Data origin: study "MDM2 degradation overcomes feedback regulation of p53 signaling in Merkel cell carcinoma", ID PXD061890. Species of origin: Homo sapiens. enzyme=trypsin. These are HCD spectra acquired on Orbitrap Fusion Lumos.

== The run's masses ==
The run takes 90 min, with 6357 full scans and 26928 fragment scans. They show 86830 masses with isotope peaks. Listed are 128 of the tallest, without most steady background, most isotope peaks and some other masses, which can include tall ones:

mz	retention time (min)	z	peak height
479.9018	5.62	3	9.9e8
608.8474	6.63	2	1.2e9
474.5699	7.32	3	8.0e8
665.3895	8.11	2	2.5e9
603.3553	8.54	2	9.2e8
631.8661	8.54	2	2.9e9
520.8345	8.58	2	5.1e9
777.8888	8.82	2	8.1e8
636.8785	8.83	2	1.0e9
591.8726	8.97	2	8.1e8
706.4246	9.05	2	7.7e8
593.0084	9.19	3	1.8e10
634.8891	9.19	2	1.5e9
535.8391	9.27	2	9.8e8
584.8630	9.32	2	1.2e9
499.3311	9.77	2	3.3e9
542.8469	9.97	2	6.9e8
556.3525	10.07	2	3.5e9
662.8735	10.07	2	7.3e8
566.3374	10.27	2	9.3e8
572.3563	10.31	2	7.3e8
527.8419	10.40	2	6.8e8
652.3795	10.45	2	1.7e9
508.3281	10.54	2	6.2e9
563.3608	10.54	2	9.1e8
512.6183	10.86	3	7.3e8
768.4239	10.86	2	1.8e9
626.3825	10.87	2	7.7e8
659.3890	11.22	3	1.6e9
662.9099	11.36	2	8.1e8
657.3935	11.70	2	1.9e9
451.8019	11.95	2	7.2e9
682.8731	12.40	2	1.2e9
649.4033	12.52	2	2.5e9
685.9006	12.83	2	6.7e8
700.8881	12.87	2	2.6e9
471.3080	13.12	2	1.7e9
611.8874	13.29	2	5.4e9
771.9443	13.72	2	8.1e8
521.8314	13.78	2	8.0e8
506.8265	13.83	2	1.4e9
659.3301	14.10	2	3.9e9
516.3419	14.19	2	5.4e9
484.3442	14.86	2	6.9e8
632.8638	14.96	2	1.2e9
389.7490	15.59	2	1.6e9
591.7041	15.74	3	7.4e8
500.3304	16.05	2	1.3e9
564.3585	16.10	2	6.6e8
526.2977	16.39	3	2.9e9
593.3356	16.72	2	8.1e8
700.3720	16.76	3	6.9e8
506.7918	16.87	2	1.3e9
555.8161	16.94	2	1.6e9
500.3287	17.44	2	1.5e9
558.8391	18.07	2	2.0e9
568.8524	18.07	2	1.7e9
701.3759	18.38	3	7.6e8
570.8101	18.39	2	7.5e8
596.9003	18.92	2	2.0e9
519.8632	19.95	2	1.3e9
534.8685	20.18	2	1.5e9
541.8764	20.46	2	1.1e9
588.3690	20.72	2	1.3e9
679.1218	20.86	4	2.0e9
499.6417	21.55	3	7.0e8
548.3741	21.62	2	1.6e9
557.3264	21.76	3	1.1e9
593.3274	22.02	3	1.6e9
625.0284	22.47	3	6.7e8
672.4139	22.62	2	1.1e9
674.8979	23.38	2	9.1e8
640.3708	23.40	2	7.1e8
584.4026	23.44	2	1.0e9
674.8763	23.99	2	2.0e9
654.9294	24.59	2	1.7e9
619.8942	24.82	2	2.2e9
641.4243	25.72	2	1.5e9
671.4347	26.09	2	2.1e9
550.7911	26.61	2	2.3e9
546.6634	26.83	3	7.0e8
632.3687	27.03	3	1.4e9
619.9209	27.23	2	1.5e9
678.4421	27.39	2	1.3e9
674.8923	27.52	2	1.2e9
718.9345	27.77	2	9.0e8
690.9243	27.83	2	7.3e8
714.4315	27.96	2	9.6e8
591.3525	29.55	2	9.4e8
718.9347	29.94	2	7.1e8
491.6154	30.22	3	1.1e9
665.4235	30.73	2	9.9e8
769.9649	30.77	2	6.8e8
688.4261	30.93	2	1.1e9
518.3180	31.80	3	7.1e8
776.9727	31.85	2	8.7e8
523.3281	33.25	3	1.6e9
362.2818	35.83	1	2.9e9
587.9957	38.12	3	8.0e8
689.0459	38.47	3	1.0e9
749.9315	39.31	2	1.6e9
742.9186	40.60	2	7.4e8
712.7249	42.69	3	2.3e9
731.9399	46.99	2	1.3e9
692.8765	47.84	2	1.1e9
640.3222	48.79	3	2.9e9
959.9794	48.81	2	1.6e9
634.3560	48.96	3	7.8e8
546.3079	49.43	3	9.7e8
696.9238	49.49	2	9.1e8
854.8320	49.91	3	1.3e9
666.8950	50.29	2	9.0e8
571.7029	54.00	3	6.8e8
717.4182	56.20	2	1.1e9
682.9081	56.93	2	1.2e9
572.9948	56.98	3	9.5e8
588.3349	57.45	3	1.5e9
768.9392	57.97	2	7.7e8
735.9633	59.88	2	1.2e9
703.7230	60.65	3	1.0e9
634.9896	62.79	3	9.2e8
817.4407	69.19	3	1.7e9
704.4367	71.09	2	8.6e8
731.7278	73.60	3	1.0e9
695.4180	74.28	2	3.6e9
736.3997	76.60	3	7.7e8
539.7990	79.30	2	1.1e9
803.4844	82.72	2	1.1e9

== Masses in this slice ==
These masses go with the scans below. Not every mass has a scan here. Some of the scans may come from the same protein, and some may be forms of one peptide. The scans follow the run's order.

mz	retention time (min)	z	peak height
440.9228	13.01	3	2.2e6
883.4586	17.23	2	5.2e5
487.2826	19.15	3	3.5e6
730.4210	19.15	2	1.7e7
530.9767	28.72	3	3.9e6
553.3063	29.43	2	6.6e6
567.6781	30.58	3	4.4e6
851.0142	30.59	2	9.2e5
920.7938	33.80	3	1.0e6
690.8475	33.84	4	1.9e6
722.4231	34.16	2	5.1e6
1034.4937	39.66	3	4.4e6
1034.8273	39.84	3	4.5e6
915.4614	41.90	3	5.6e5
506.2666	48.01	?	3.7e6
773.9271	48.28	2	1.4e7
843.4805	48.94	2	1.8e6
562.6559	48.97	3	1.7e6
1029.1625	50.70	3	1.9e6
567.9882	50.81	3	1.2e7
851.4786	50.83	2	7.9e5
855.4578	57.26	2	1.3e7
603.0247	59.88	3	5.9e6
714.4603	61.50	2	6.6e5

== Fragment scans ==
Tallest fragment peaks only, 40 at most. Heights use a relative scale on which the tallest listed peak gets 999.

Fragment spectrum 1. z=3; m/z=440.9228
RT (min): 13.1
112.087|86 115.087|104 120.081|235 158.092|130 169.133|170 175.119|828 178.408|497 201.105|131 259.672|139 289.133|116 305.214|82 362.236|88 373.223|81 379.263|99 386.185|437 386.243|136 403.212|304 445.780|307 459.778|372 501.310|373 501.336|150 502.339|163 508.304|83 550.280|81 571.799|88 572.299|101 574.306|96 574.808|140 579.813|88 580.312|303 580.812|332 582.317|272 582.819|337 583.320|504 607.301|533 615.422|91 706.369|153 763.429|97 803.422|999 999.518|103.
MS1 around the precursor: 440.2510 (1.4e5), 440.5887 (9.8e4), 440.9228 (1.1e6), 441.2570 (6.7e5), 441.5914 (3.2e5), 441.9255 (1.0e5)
Marked peaks: y1 +R at 175.119; y3 +PM at 403.212; y4 +F at 550.280; y5 +G at 607.301; y6 +V at 706.369; y7 +P at 803.422; b1 +[TMTpro]-G at 362.236; b2++ +R at 259.672; b5++ +PVG at 386.243; b6++ +F at 459.778; b7++ +P at 508.304; y1-NH3 at 158.092; y2-NH3 at 289.133; y3-NH3 at 386.185; b2-NH3 at 501.310; R-NH3 immonium at 112.087; F immonium at 120.081; cleaved tag at 305.214
Possible sequences:
#1 [TMTpro]-GRPVGFPMR (99%)

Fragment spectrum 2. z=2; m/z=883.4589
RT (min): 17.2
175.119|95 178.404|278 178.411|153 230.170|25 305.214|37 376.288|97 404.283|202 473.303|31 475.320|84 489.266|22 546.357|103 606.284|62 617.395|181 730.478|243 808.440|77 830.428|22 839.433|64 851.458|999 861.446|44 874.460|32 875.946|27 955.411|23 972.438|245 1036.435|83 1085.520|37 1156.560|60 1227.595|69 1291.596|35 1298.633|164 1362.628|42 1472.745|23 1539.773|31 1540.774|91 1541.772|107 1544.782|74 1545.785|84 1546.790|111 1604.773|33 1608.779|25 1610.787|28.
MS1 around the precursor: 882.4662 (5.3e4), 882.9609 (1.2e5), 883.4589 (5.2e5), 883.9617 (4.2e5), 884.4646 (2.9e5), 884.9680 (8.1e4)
Marked peaks: y1 +R at 175.119; y5 at 606.284; y9 at 1036.435; y12 +AAL at 1291.596; y13 +A at 1362.628; b1 +[TMTpro]-V at 404.283; b2 +A at 475.320; b3 +A at 546.357; b4 +A at 617.395; b5 +L at 730.478; y9-CH4SO at 972.438; y10-CH4SO at 1085.520; y11-CH4SO at 1156.560; y12-CH4SO at 1227.595; y13-CH4SO at 1298.633; a1 at 376.288; precursor-CH4SO++ at 851.458; precursor-H2O++ at 874.460; cleaved tag at 305.214
Possible sequences:
#1 [TMTpro]-VAAALPGM[Oxidation]ESTQDR (99%)

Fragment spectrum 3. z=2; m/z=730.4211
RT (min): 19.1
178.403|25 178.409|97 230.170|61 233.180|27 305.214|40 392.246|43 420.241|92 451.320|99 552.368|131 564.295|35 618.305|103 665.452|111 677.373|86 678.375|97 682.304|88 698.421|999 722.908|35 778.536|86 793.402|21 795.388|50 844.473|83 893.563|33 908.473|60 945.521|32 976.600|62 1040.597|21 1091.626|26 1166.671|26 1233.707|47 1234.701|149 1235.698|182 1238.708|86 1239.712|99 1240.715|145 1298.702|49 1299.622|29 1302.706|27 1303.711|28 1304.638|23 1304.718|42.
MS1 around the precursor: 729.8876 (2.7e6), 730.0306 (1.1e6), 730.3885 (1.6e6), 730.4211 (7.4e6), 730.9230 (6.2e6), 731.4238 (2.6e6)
Marked peaks: y1 +K[TMTpro] at 451.320; y2 +T at 552.368; y3 +I at 665.452; y4 +I at 778.536; y5 +D at 893.563; y6 +M[Oxidation] at 1040.597; b1 +[TMTpro]-D at 420.241; b3 +M[Oxidation]D at 682.304; b4 +I at 795.388; b5 +I at 908.473; y6-CH4SO at 976.600; b3-CH4SO at 618.305; b5-CH4SO at 844.473; b6-CH4SO at 945.521; a1 at 392.246; precursor-CH4SO++ at 698.421; cleaved tag at 305.214
Possible sequences:
#1 [TMTpro]-DM[Oxidation]DIITK[TMTpro] (99%)

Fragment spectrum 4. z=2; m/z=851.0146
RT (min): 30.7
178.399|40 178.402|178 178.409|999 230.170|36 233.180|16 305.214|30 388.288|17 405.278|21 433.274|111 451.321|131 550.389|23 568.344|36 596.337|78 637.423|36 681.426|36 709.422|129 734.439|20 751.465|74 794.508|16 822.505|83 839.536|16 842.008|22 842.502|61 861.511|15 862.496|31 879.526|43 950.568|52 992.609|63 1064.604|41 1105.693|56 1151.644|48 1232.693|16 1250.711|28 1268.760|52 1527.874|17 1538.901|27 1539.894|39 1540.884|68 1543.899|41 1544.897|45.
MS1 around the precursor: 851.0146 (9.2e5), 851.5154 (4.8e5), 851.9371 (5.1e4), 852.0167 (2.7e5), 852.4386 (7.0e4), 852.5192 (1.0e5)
Marked peaks: y1 +K[TMTpro] at 451.321; y2 +V at 550.389; y3 +S at 637.423; y4 +N at 751.465; y5 +Q at 879.526; y6 +L at 992.609; y7 +L at 1105.693; y8 +Y at 1268.760; b1 +[TMTpro]-Q at 433.274; b2 +Y at 596.337; b3 +L at 709.422; b4 +L at 822.505; b5 +Q at 950.568; b6 +N at 1064.604; b7 +S at 1151.644; b8 +V at 1250.711; y4-NH3 at 734.439; y5-H2O at 861.511; y5-NH3 at 862.496; b8-H2O at 1232.693; a1 at 405.278; a2 at 568.344; a3 at 681.426; a4 at 794.508; precursor-H2O++ at 842.008; precursor-NH3++ at 842.502; cleaved tag at 305.214
Possible sequences:
#1 [TMTpro]-QYLLQNSVK[TMTpro] (99%)

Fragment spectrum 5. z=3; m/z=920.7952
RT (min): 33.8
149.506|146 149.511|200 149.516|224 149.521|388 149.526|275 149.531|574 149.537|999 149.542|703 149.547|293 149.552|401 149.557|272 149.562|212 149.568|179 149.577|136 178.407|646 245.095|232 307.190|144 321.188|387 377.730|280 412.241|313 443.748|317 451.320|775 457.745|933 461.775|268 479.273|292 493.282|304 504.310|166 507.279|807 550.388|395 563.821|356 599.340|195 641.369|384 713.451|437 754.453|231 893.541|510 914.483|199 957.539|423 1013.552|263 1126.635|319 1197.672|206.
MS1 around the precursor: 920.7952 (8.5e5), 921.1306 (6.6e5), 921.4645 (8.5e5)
Marked peaks: y1 +K[TMTpro] at 451.320; y2 +V at 550.388; y3 +Y at 713.451; y5 +PM[Oxidation] at 957.539; y5++ at 479.273; b2 +[TMTpro]-QA at 504.310; b3 +H at 641.369; b3++ at 321.188; b4 +L at 754.453; b4++ at 377.730; b5 +C[Carbamidomethyl] at 914.483; b5++ at 457.745; b6 +V at 1013.552; b6++ at 507.279; b7 +L at 1126.635; b7++ at 563.821; b8 +A at 1197.672; b8++ at 599.340; y5-CH4SO at 893.541; int(PM[Oxidation]) at 245.095
Possible sequences:
#1 [TMTpro]-QAHLC[Carbamidomethyl]VLASN[Deamidated]C[Carbamidomethyl]DEPM[Oxidation]YVK[TMTpro] (85%)
#2 [TMTpro]-QAHLC[Carbamidomethyl]VLASNC[Carbamidomethyl]DEPM[Oxidation]YVK[TMTpro] as its M+1 isotope (5%)
Deamidation and a 13C precursor both add about 1 Da.

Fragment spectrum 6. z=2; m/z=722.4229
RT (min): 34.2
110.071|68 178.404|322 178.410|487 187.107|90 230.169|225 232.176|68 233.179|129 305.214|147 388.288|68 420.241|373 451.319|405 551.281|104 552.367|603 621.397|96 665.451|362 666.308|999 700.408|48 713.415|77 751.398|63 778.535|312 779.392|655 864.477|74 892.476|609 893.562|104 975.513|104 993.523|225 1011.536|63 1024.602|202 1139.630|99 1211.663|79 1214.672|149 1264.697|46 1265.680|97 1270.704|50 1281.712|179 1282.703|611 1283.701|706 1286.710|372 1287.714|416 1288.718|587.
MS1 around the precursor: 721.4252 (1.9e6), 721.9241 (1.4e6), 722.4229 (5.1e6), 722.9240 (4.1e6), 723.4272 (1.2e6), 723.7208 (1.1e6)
Compared with scan 3, the neutral mass is about 16.00 Da lighter. Shared peaks include that scan's b1, y1, y2, y3, y4 and y5. Moved by the same mass: that scan's b3 to 666.308, b4 to 779.392, b5 to 892.476, y6 to 1024.602.
Marked peaks: y1 +K[TMTpro] at 451.319; y2 +T at 552.367; y3 +I at 665.451; y4 +I at 778.535; y5 +D at 893.562; y6 +M at 1024.602; b1 +[TMTpro]-D at 420.241; b2 +M at 551.281; b3 +D at 666.308; b4 +I at 779.392; b5 +I at 892.476; b6 +T at 993.523; b6-H2O at 975.513; a4 at 751.398; a5 at 864.477; precursor-H2O++ at 713.415; cleaved tag at 305.214
Possible sequences:
#1 [TMTpro]-DMDIITK[TMTpro] (99%)

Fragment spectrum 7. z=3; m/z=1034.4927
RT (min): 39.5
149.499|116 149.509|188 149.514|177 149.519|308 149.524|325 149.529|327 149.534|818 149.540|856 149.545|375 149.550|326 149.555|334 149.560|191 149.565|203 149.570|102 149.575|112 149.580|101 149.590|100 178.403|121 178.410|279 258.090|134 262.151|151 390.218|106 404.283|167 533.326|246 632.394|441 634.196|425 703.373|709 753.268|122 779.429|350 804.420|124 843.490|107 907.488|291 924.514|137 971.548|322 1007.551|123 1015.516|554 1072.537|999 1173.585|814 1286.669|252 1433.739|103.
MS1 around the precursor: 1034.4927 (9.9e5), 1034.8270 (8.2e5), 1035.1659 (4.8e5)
Marked peaks: y2 +SR at 262.151; y7 at 703.373; y8 +T at 804.420; y10 +PN at 1015.516; y11 +G at 1072.537; y12 +T at 1173.585; y13 +L at 1286.669; y14 +F at 1433.739; b1 +[TMTpro]-V at 404.283; b2 +E at 533.326; b3 +V at 632.394; b4 +M[Oxidation] at 779.429; b5 +Q at 907.488; b5-CH4SO at 843.490; b6-CH4SO at 971.548; int(PC[Carbamidomethyl]) at 258.090; int(PC[Carbamidomethyl]TC[Carbamidomethyl]D) at 634.196
Possible sequences:
#1 [TMTpro]-VEVM[Oxidation]QQPC[Carbamidomethyl]TC[Carbamidomethyl]DFLTGPNTPSSAVSR (99%)

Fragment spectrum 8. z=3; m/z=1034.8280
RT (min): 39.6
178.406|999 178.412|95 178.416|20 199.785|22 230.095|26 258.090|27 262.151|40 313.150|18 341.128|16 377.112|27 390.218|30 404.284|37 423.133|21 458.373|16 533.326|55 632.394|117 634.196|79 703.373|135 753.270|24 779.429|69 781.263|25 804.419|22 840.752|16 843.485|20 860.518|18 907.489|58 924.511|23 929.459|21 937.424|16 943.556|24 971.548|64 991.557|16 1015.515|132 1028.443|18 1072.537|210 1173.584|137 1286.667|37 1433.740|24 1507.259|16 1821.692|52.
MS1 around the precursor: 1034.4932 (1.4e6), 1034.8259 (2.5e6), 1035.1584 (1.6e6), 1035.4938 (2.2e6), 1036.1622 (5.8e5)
Marked peaks: y2 +SR at 262.151; y7 at 703.373; y8 +T at 804.419; y10 +PN at 1015.515; y11 +G at 1072.537; y12 +T at 1173.584; y13 +L at 1286.667; y14 +F at 1433.740; b1 +[TMTpro]-V at 404.284; b2 +E at 533.326; b3 +V at 632.394; b4 +M[Oxidation] at 779.429; b5 +Q at 907.489; b5-CH4SO at 843.485; b6-CH4SO at 971.548; int(PNT) at 313.150; int(TC[Carbamidomethyl]D) at 377.112; int(C[Carbamidomethyl]DF) at 423.133; int(PC[Carbamidomethyl]TC[Carbamidomethyl]D) at 634.196; int(PC[Carbamidomethyl]TC[Carbamidomethyl]DF) at 781.263
Possible sequences:
#1 [TMTpro]-VEVM[Oxidation]QQPC[Carbamidomethyl]TC[Carbamidomethyl]DFLTGPNTPSSAVSR as its M+1 isotope (99%)

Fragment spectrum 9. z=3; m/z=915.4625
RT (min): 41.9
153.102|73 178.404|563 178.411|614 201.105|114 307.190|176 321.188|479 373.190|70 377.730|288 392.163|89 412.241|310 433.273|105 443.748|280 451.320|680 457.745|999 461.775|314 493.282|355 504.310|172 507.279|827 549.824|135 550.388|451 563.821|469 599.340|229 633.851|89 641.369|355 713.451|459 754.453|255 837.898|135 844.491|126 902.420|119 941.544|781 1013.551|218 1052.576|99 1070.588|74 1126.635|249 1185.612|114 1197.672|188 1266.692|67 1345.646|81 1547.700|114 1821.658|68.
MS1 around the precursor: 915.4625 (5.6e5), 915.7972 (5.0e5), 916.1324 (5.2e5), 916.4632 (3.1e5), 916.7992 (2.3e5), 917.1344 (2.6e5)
Relative to scan 5, the neutral mass is about 16.00 Da lighter. The peaks in common include scan 5's b6++, b7, b7++, b8, b8++, y1, y2 and y3. Moved by the same mass: that scan's y5 to 941.544.
Marked peaks: y1 +K[TMTpro] at 451.320; y2 +V at 550.388; y3 +Y at 713.451; y4 +M at 844.491; y5 +P at 941.544; y6 +E at 1070.588; y7 +D at 1185.612; y8 +C[Carbamidomethyl] at 1345.646; y10 +SN[Deamidated] at 1547.700; b1 +[TMTpro]-Q at 433.273; b2 +A at 504.310; b3 +H at 641.369; b3++ at 321.188; b4 +L at 754.453; b4++ at 377.730; b5++ +C[Carbamidomethyl] at 457.745; b6 +V at 1013.551; b6++ at 507.279; b7 +L at 1126.635; b7++ at 563.821; b8 +A at 1197.672; b8++ at 599.340; b12++ at 837.898; b13++ +E at 902.420; y6-H2O at 1052.576; b9-H2O at 1266.692; b9-H2O++ at 633.851; int(LC[Carbamidomethyl]V) at 373.190; int(PMY) at 392.163
Possible sequences:
#1 [TMTpro]-QAHLC[Carbamidomethyl]VLASN[Deamidated]C[Carbamidomethyl]DEPMYVK[TMTpro] (98%)

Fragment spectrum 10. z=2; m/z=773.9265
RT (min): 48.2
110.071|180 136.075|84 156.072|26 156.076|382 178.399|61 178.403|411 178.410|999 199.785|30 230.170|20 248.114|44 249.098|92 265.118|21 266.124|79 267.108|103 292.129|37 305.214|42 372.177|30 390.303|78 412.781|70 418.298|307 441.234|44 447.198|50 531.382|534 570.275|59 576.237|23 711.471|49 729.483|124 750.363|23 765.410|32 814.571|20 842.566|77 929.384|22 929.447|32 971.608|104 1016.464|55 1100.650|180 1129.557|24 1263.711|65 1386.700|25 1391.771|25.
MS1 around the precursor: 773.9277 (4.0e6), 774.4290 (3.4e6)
Marked peaks: y1 +H at 156.076; y3 +YQ at 447.198; y4 +E at 576.237; y8 at 1016.464; y9 +I at 1129.557; b1 +[TMTpro]-I at 418.298; b2 +I at 531.382; b4 +PT at 729.483; b5 +L at 842.566; b6 +E at 971.608; b7 +E at 1100.650; b8 +Y at 1263.711; b9 +Q at 1391.771; y2-H2O at 266.124; y2-NH3 at 267.108; b4-H2O at 711.471; a1 at 390.303; a5 at 814.571; precursor-NH3++ at 765.410; int(YQ) at 292.129; int(LEE) at 372.177; int(PTLE) at 441.234; int(PTLEE) at 570.275; H immonium at 110.071; Y immonium at 136.075; cleaved tag at 305.214
Possible sequences:
#1 [TMTpro]-IIPTLEEYQH (99%)

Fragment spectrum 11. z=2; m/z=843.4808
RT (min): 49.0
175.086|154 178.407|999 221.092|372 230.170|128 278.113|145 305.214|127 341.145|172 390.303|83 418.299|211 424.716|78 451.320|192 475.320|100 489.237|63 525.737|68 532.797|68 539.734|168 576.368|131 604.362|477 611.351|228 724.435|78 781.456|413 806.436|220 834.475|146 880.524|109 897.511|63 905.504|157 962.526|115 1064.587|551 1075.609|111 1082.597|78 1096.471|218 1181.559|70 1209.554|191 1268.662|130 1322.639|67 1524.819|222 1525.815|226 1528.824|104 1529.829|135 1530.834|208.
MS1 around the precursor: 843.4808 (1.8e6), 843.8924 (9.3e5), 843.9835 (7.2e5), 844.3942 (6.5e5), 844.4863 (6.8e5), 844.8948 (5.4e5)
Marked peaks: y1 +K[TMTpro] at 451.320; y2 +C[Carbamidomethyl] at 611.351; y3 +L at 724.435; y4 +G at 781.456; y5 +V at 880.524; y6 +W[Oxidation] at 1082.597; y8 +GE at 1268.662; b1 +[TMTpro]-L at 418.299; b2 +G at 475.320; b3 +E at 604.362; b4 +W[Oxidation] at 806.436; b5 +V at 905.504; b6 +G at 962.526; b7 +L at 1075.609; a1 at 390.303; a3 at 576.368; precursor-H2O++ at 834.475; cleaved tag at 305.214
Possible sequences:
#1 [TMTpro]-LGEW[Oxidation]VGLC[Carbamidomethyl]K[TMTpro] (90%)

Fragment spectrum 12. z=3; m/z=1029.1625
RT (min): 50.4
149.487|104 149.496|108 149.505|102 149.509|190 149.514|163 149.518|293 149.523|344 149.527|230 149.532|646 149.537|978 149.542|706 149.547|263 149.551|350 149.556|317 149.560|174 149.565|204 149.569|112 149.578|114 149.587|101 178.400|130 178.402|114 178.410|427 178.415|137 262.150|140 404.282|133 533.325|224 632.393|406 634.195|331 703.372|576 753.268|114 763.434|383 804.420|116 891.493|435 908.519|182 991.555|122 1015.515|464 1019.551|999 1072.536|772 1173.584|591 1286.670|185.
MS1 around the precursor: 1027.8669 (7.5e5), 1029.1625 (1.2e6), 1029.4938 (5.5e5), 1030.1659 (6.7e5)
Compared with scan 7, the neutral mass is about 15.99 Da lighter. Shared peaks include scan 7's b3, y2, y7, y8, y10, y11, y12 and y13. Shifted by that mass: that scan's b4 to 763.434, b5 to 891.493.
Marked peaks: y2 +SR at 262.150; y7 at 703.372; y8 +T at 804.420; y10 +PN at 1015.515; y11 +G at 1072.536; y12 +T at 1173.584; y13 +L at 1286.670; b1 +[TMTpro]-V at 404.282; b2 +E at 533.325; b3 +V at 632.393; b4 +M at 763.434; b5 +Q at 891.493; b6 +Q at 1019.551; a6 at 991.555; int(PC[Carbamidomethyl]TC[Carbamidomethyl]D) at 634.195
Possible sequences:
#1 [TMTpro]-VEVMQQPC[Carbamidomethyl]TC[Carbamidomethyl]DFLTGPNTPSSAVSR (99%)

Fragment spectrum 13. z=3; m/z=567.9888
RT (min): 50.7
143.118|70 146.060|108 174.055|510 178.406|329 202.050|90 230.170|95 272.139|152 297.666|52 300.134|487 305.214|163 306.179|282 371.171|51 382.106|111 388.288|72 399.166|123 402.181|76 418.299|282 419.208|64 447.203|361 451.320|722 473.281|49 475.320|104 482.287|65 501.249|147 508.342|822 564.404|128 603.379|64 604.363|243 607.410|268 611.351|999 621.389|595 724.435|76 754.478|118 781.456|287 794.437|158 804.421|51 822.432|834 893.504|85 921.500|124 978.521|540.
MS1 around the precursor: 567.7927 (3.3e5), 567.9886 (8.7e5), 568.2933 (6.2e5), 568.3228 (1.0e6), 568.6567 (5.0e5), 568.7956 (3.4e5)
Against scan 11, this peptide measures about 16.00 Da heavier. Recurring here: scan 11's b1, b2, b3, y1, y2, y3 and y4. Moved by the same mass: that scan's b4 to 822.432, b5 to 921.500, b6 to 978.521.
Marked peaks: y1 +K[TMTpro] at 451.320; y2 +C[Carbamidomethyl] at 611.351; y2++ at 306.179; y3 +L at 724.435; y4 +G at 781.456; b1 +[TMTpro]-L at 418.299; b2 +G at 475.320; b3 +E at 604.363; b4 +W[Dioxidation] at 822.432; b5 +V at 921.500; b6 +G at 978.521; y2-NH3++ at 297.666; b4-H2O at 804.421; a4 at 794.437; a5 at 893.504; cleaved tag at 305.214
Possible sequences:
#1 [TMTpro]-LGEW[Dioxidation]VGLC[Carbamidomethyl]K[TMTpro] (90%)

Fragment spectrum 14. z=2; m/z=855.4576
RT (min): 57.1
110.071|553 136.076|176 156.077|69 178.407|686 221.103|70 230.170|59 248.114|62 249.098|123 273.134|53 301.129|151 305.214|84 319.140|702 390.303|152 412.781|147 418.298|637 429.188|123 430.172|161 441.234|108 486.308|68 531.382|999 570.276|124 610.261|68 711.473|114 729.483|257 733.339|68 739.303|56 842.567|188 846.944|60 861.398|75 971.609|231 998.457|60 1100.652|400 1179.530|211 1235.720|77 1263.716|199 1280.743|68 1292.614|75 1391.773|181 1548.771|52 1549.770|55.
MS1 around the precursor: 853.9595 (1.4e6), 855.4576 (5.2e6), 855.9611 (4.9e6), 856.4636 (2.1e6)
Compared with scan 10, the neutral mass is about 163.06 Da heavier. The peaks in common include that scan's b1, b2, b4, b5, b6, b7, b8 and b9. Shifted by that mass: scan 10's y1 to 319.140 (y2 here), y3 to 610.261 (y4 here), y4 to 739.303 (y5 here), y8 to 1179.530 (y9 here), y9 to 1292.614 (y10 here).
Marked peaks: y2 +HY at 319.140; y4 +YQ at 610.261; y5 +E at 739.303; y9 at 1179.530; y10 +I at 1292.614; b1 +[TMTpro]-I at 418.298; b2 +I at 531.382; b4 +PT at 729.483; b5 +L at 842.567; b6 +E at 971.609; b7 +E at 1100.652; b8 +Y at 1263.716; b9 +Q at 1391.773; y2-H2O at 301.129; y3-H2O at 429.188; y3-NH3 at 430.172; b4-H2O at 711.473; a1 at 390.303; a8 at 1235.720; precursor-NH3++ at 846.944; int(PTLE) at 441.234; int(PTLEE) at 570.276; int(PTLEEY) at 733.339; H immonium at 110.071; Y immonium at 136.076; cleaved tag at 305.214
Possible sequences:
#1 [TMTpro]-IIPTLEEYQHY (99%)

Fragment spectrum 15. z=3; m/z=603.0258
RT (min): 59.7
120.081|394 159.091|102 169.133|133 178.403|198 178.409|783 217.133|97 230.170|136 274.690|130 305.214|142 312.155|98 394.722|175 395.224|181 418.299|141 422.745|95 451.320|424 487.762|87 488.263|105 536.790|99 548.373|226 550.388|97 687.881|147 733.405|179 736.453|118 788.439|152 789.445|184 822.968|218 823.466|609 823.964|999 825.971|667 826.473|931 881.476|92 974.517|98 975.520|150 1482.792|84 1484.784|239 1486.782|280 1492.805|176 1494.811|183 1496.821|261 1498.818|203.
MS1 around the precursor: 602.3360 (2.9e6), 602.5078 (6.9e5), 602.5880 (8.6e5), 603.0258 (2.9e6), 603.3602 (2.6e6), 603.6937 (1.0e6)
Marked peaks: no ion series assigned
Possible sequences: no confident match

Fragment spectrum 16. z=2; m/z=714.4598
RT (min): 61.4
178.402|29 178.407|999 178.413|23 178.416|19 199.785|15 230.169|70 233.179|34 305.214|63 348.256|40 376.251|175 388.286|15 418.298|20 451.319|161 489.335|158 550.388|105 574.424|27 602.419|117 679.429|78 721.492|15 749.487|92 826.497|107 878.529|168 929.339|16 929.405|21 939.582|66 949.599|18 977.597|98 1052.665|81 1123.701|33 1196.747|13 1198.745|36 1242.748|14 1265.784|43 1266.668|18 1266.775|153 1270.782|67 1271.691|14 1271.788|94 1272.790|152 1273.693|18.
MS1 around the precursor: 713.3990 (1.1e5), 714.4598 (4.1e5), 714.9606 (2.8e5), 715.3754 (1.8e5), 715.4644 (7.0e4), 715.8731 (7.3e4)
Marked peaks: y1 +K[TMTpro] at 451.319; y2 +V at 550.388; y3 +E at 679.429; y4 +F at 826.497; y5 +L at 939.582; y6 +L at 1052.665; b1 +[TMTpro]-A at 376.251; b2 +L at 489.335; b3 +L at 602.419; b4 +F at 749.487; b5 +E at 878.529; b6 +V at 977.597; a1 at 348.256; a3 at 574.424; a4 at 721.492; a6 at 949.599; cleaved tag at 305.214
Possible sequences:
#1 [TMTpro]-ALLFEVK[TMTpro] (99%)

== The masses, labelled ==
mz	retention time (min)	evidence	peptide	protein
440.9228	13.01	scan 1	[TMTpro]-GRPVGFPMR	HNRNPK
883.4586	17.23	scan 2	[TMTpro]-VAAALPGM[Oxidation]ESTQDR	RAB6A
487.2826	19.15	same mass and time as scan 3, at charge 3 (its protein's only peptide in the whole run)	[TMTpro]-DM[Oxidation]DIITK[TMTpro]	PRPF18 (rests on one peptide)
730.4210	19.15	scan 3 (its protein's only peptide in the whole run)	[TMTpro]-DM[Oxidation]DIITK[TMTpro]	PRPF18 (rests on one peptide)
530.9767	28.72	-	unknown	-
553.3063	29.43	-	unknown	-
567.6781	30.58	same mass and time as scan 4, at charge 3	[TMTpro]-QYLLQNSVK[TMTpro]	HNRNPK
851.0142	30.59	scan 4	[TMTpro]-QYLLQNSVK[TMTpro]	HNRNPK
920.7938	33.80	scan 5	[TMTpro]-QAHLC[Carbamidomethyl]VLASN[Deamidated]C[Carbamidomethyl]DEPM[Oxidation]YVK[TMTpro]	RPS12
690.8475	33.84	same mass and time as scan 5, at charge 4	[TMTpro]-QAHLC[Carbamidomethyl]VLASN[Deamidated]C[Carbamidomethyl]DEPM[Oxidation]YVK[TMTpro]	RPS12
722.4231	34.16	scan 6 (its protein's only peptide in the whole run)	[TMTpro]-DMDIITK[TMTpro]	PRPF18 (rests on one peptide)
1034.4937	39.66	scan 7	[TMTpro]-VEVM[Oxidation]QQPC[Carbamidomethyl]TC[Carbamidomethyl]DFLTGPNTPSSAVSR	KCNH6
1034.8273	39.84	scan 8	[TMTpro]-VEVM[Oxidation]QQPC[Carbamidomethyl]TC[Carbamidomethyl]DFLTGPNTPSSAVSR as its M+1 isotope	KCNH6
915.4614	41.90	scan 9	[TMTpro]-QAHLC[Carbamidomethyl]VLASN[Deamidated]C[Carbamidomethyl]DEPMYVK[TMTpro]	RPS12
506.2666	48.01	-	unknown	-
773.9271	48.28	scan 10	[TMTpro]-IIPTLEEYQH	a variant or close relative of HNRNPK
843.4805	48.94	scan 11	[TMTpro]-LGEW[Oxidation]VGLC[Carbamidomethyl]K[TMTpro]	RPS12
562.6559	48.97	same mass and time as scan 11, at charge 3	[TMTpro]-LGEW[Oxidation]VGLC[Carbamidomethyl]K[TMTpro]	RPS12
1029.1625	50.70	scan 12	[TMTpro]-VEVMQQPC[Carbamidomethyl]TC[Carbamidomethyl]DFLTGPNTPSSAVSR	KCNH6
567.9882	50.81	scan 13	[TMTpro]-LGEW[Dioxidation]VGLC[Carbamidomethyl]K[TMTpro]	RPS12
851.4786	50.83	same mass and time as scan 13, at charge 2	[TMTpro]-LGEW[Dioxidation]VGLC[Carbamidomethyl]K[TMTpro]	RPS12
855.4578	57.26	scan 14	[TMTpro]-IIPTLEEYQHY	a variant or close relative of HNRNPK
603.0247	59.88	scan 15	unknown	-
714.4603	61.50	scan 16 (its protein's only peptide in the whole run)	[TMTpro]-ALLFEVK[TMTpro]	ENTPD5 (rests on one peptide)

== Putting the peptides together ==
- Scans 1, 4, 10 and 14: 4 peptides of Heterogeneous nuclear ribonucleoprotein K (HNRNPK, P61978) or of its close relatives.
- Scans 5, 9, 11 and 13: 2 peptides of Small ribosomal subunit protein eS12 (RPS12, P25398). These scans cover residues 46-63 and 85-93 of its 132 residues.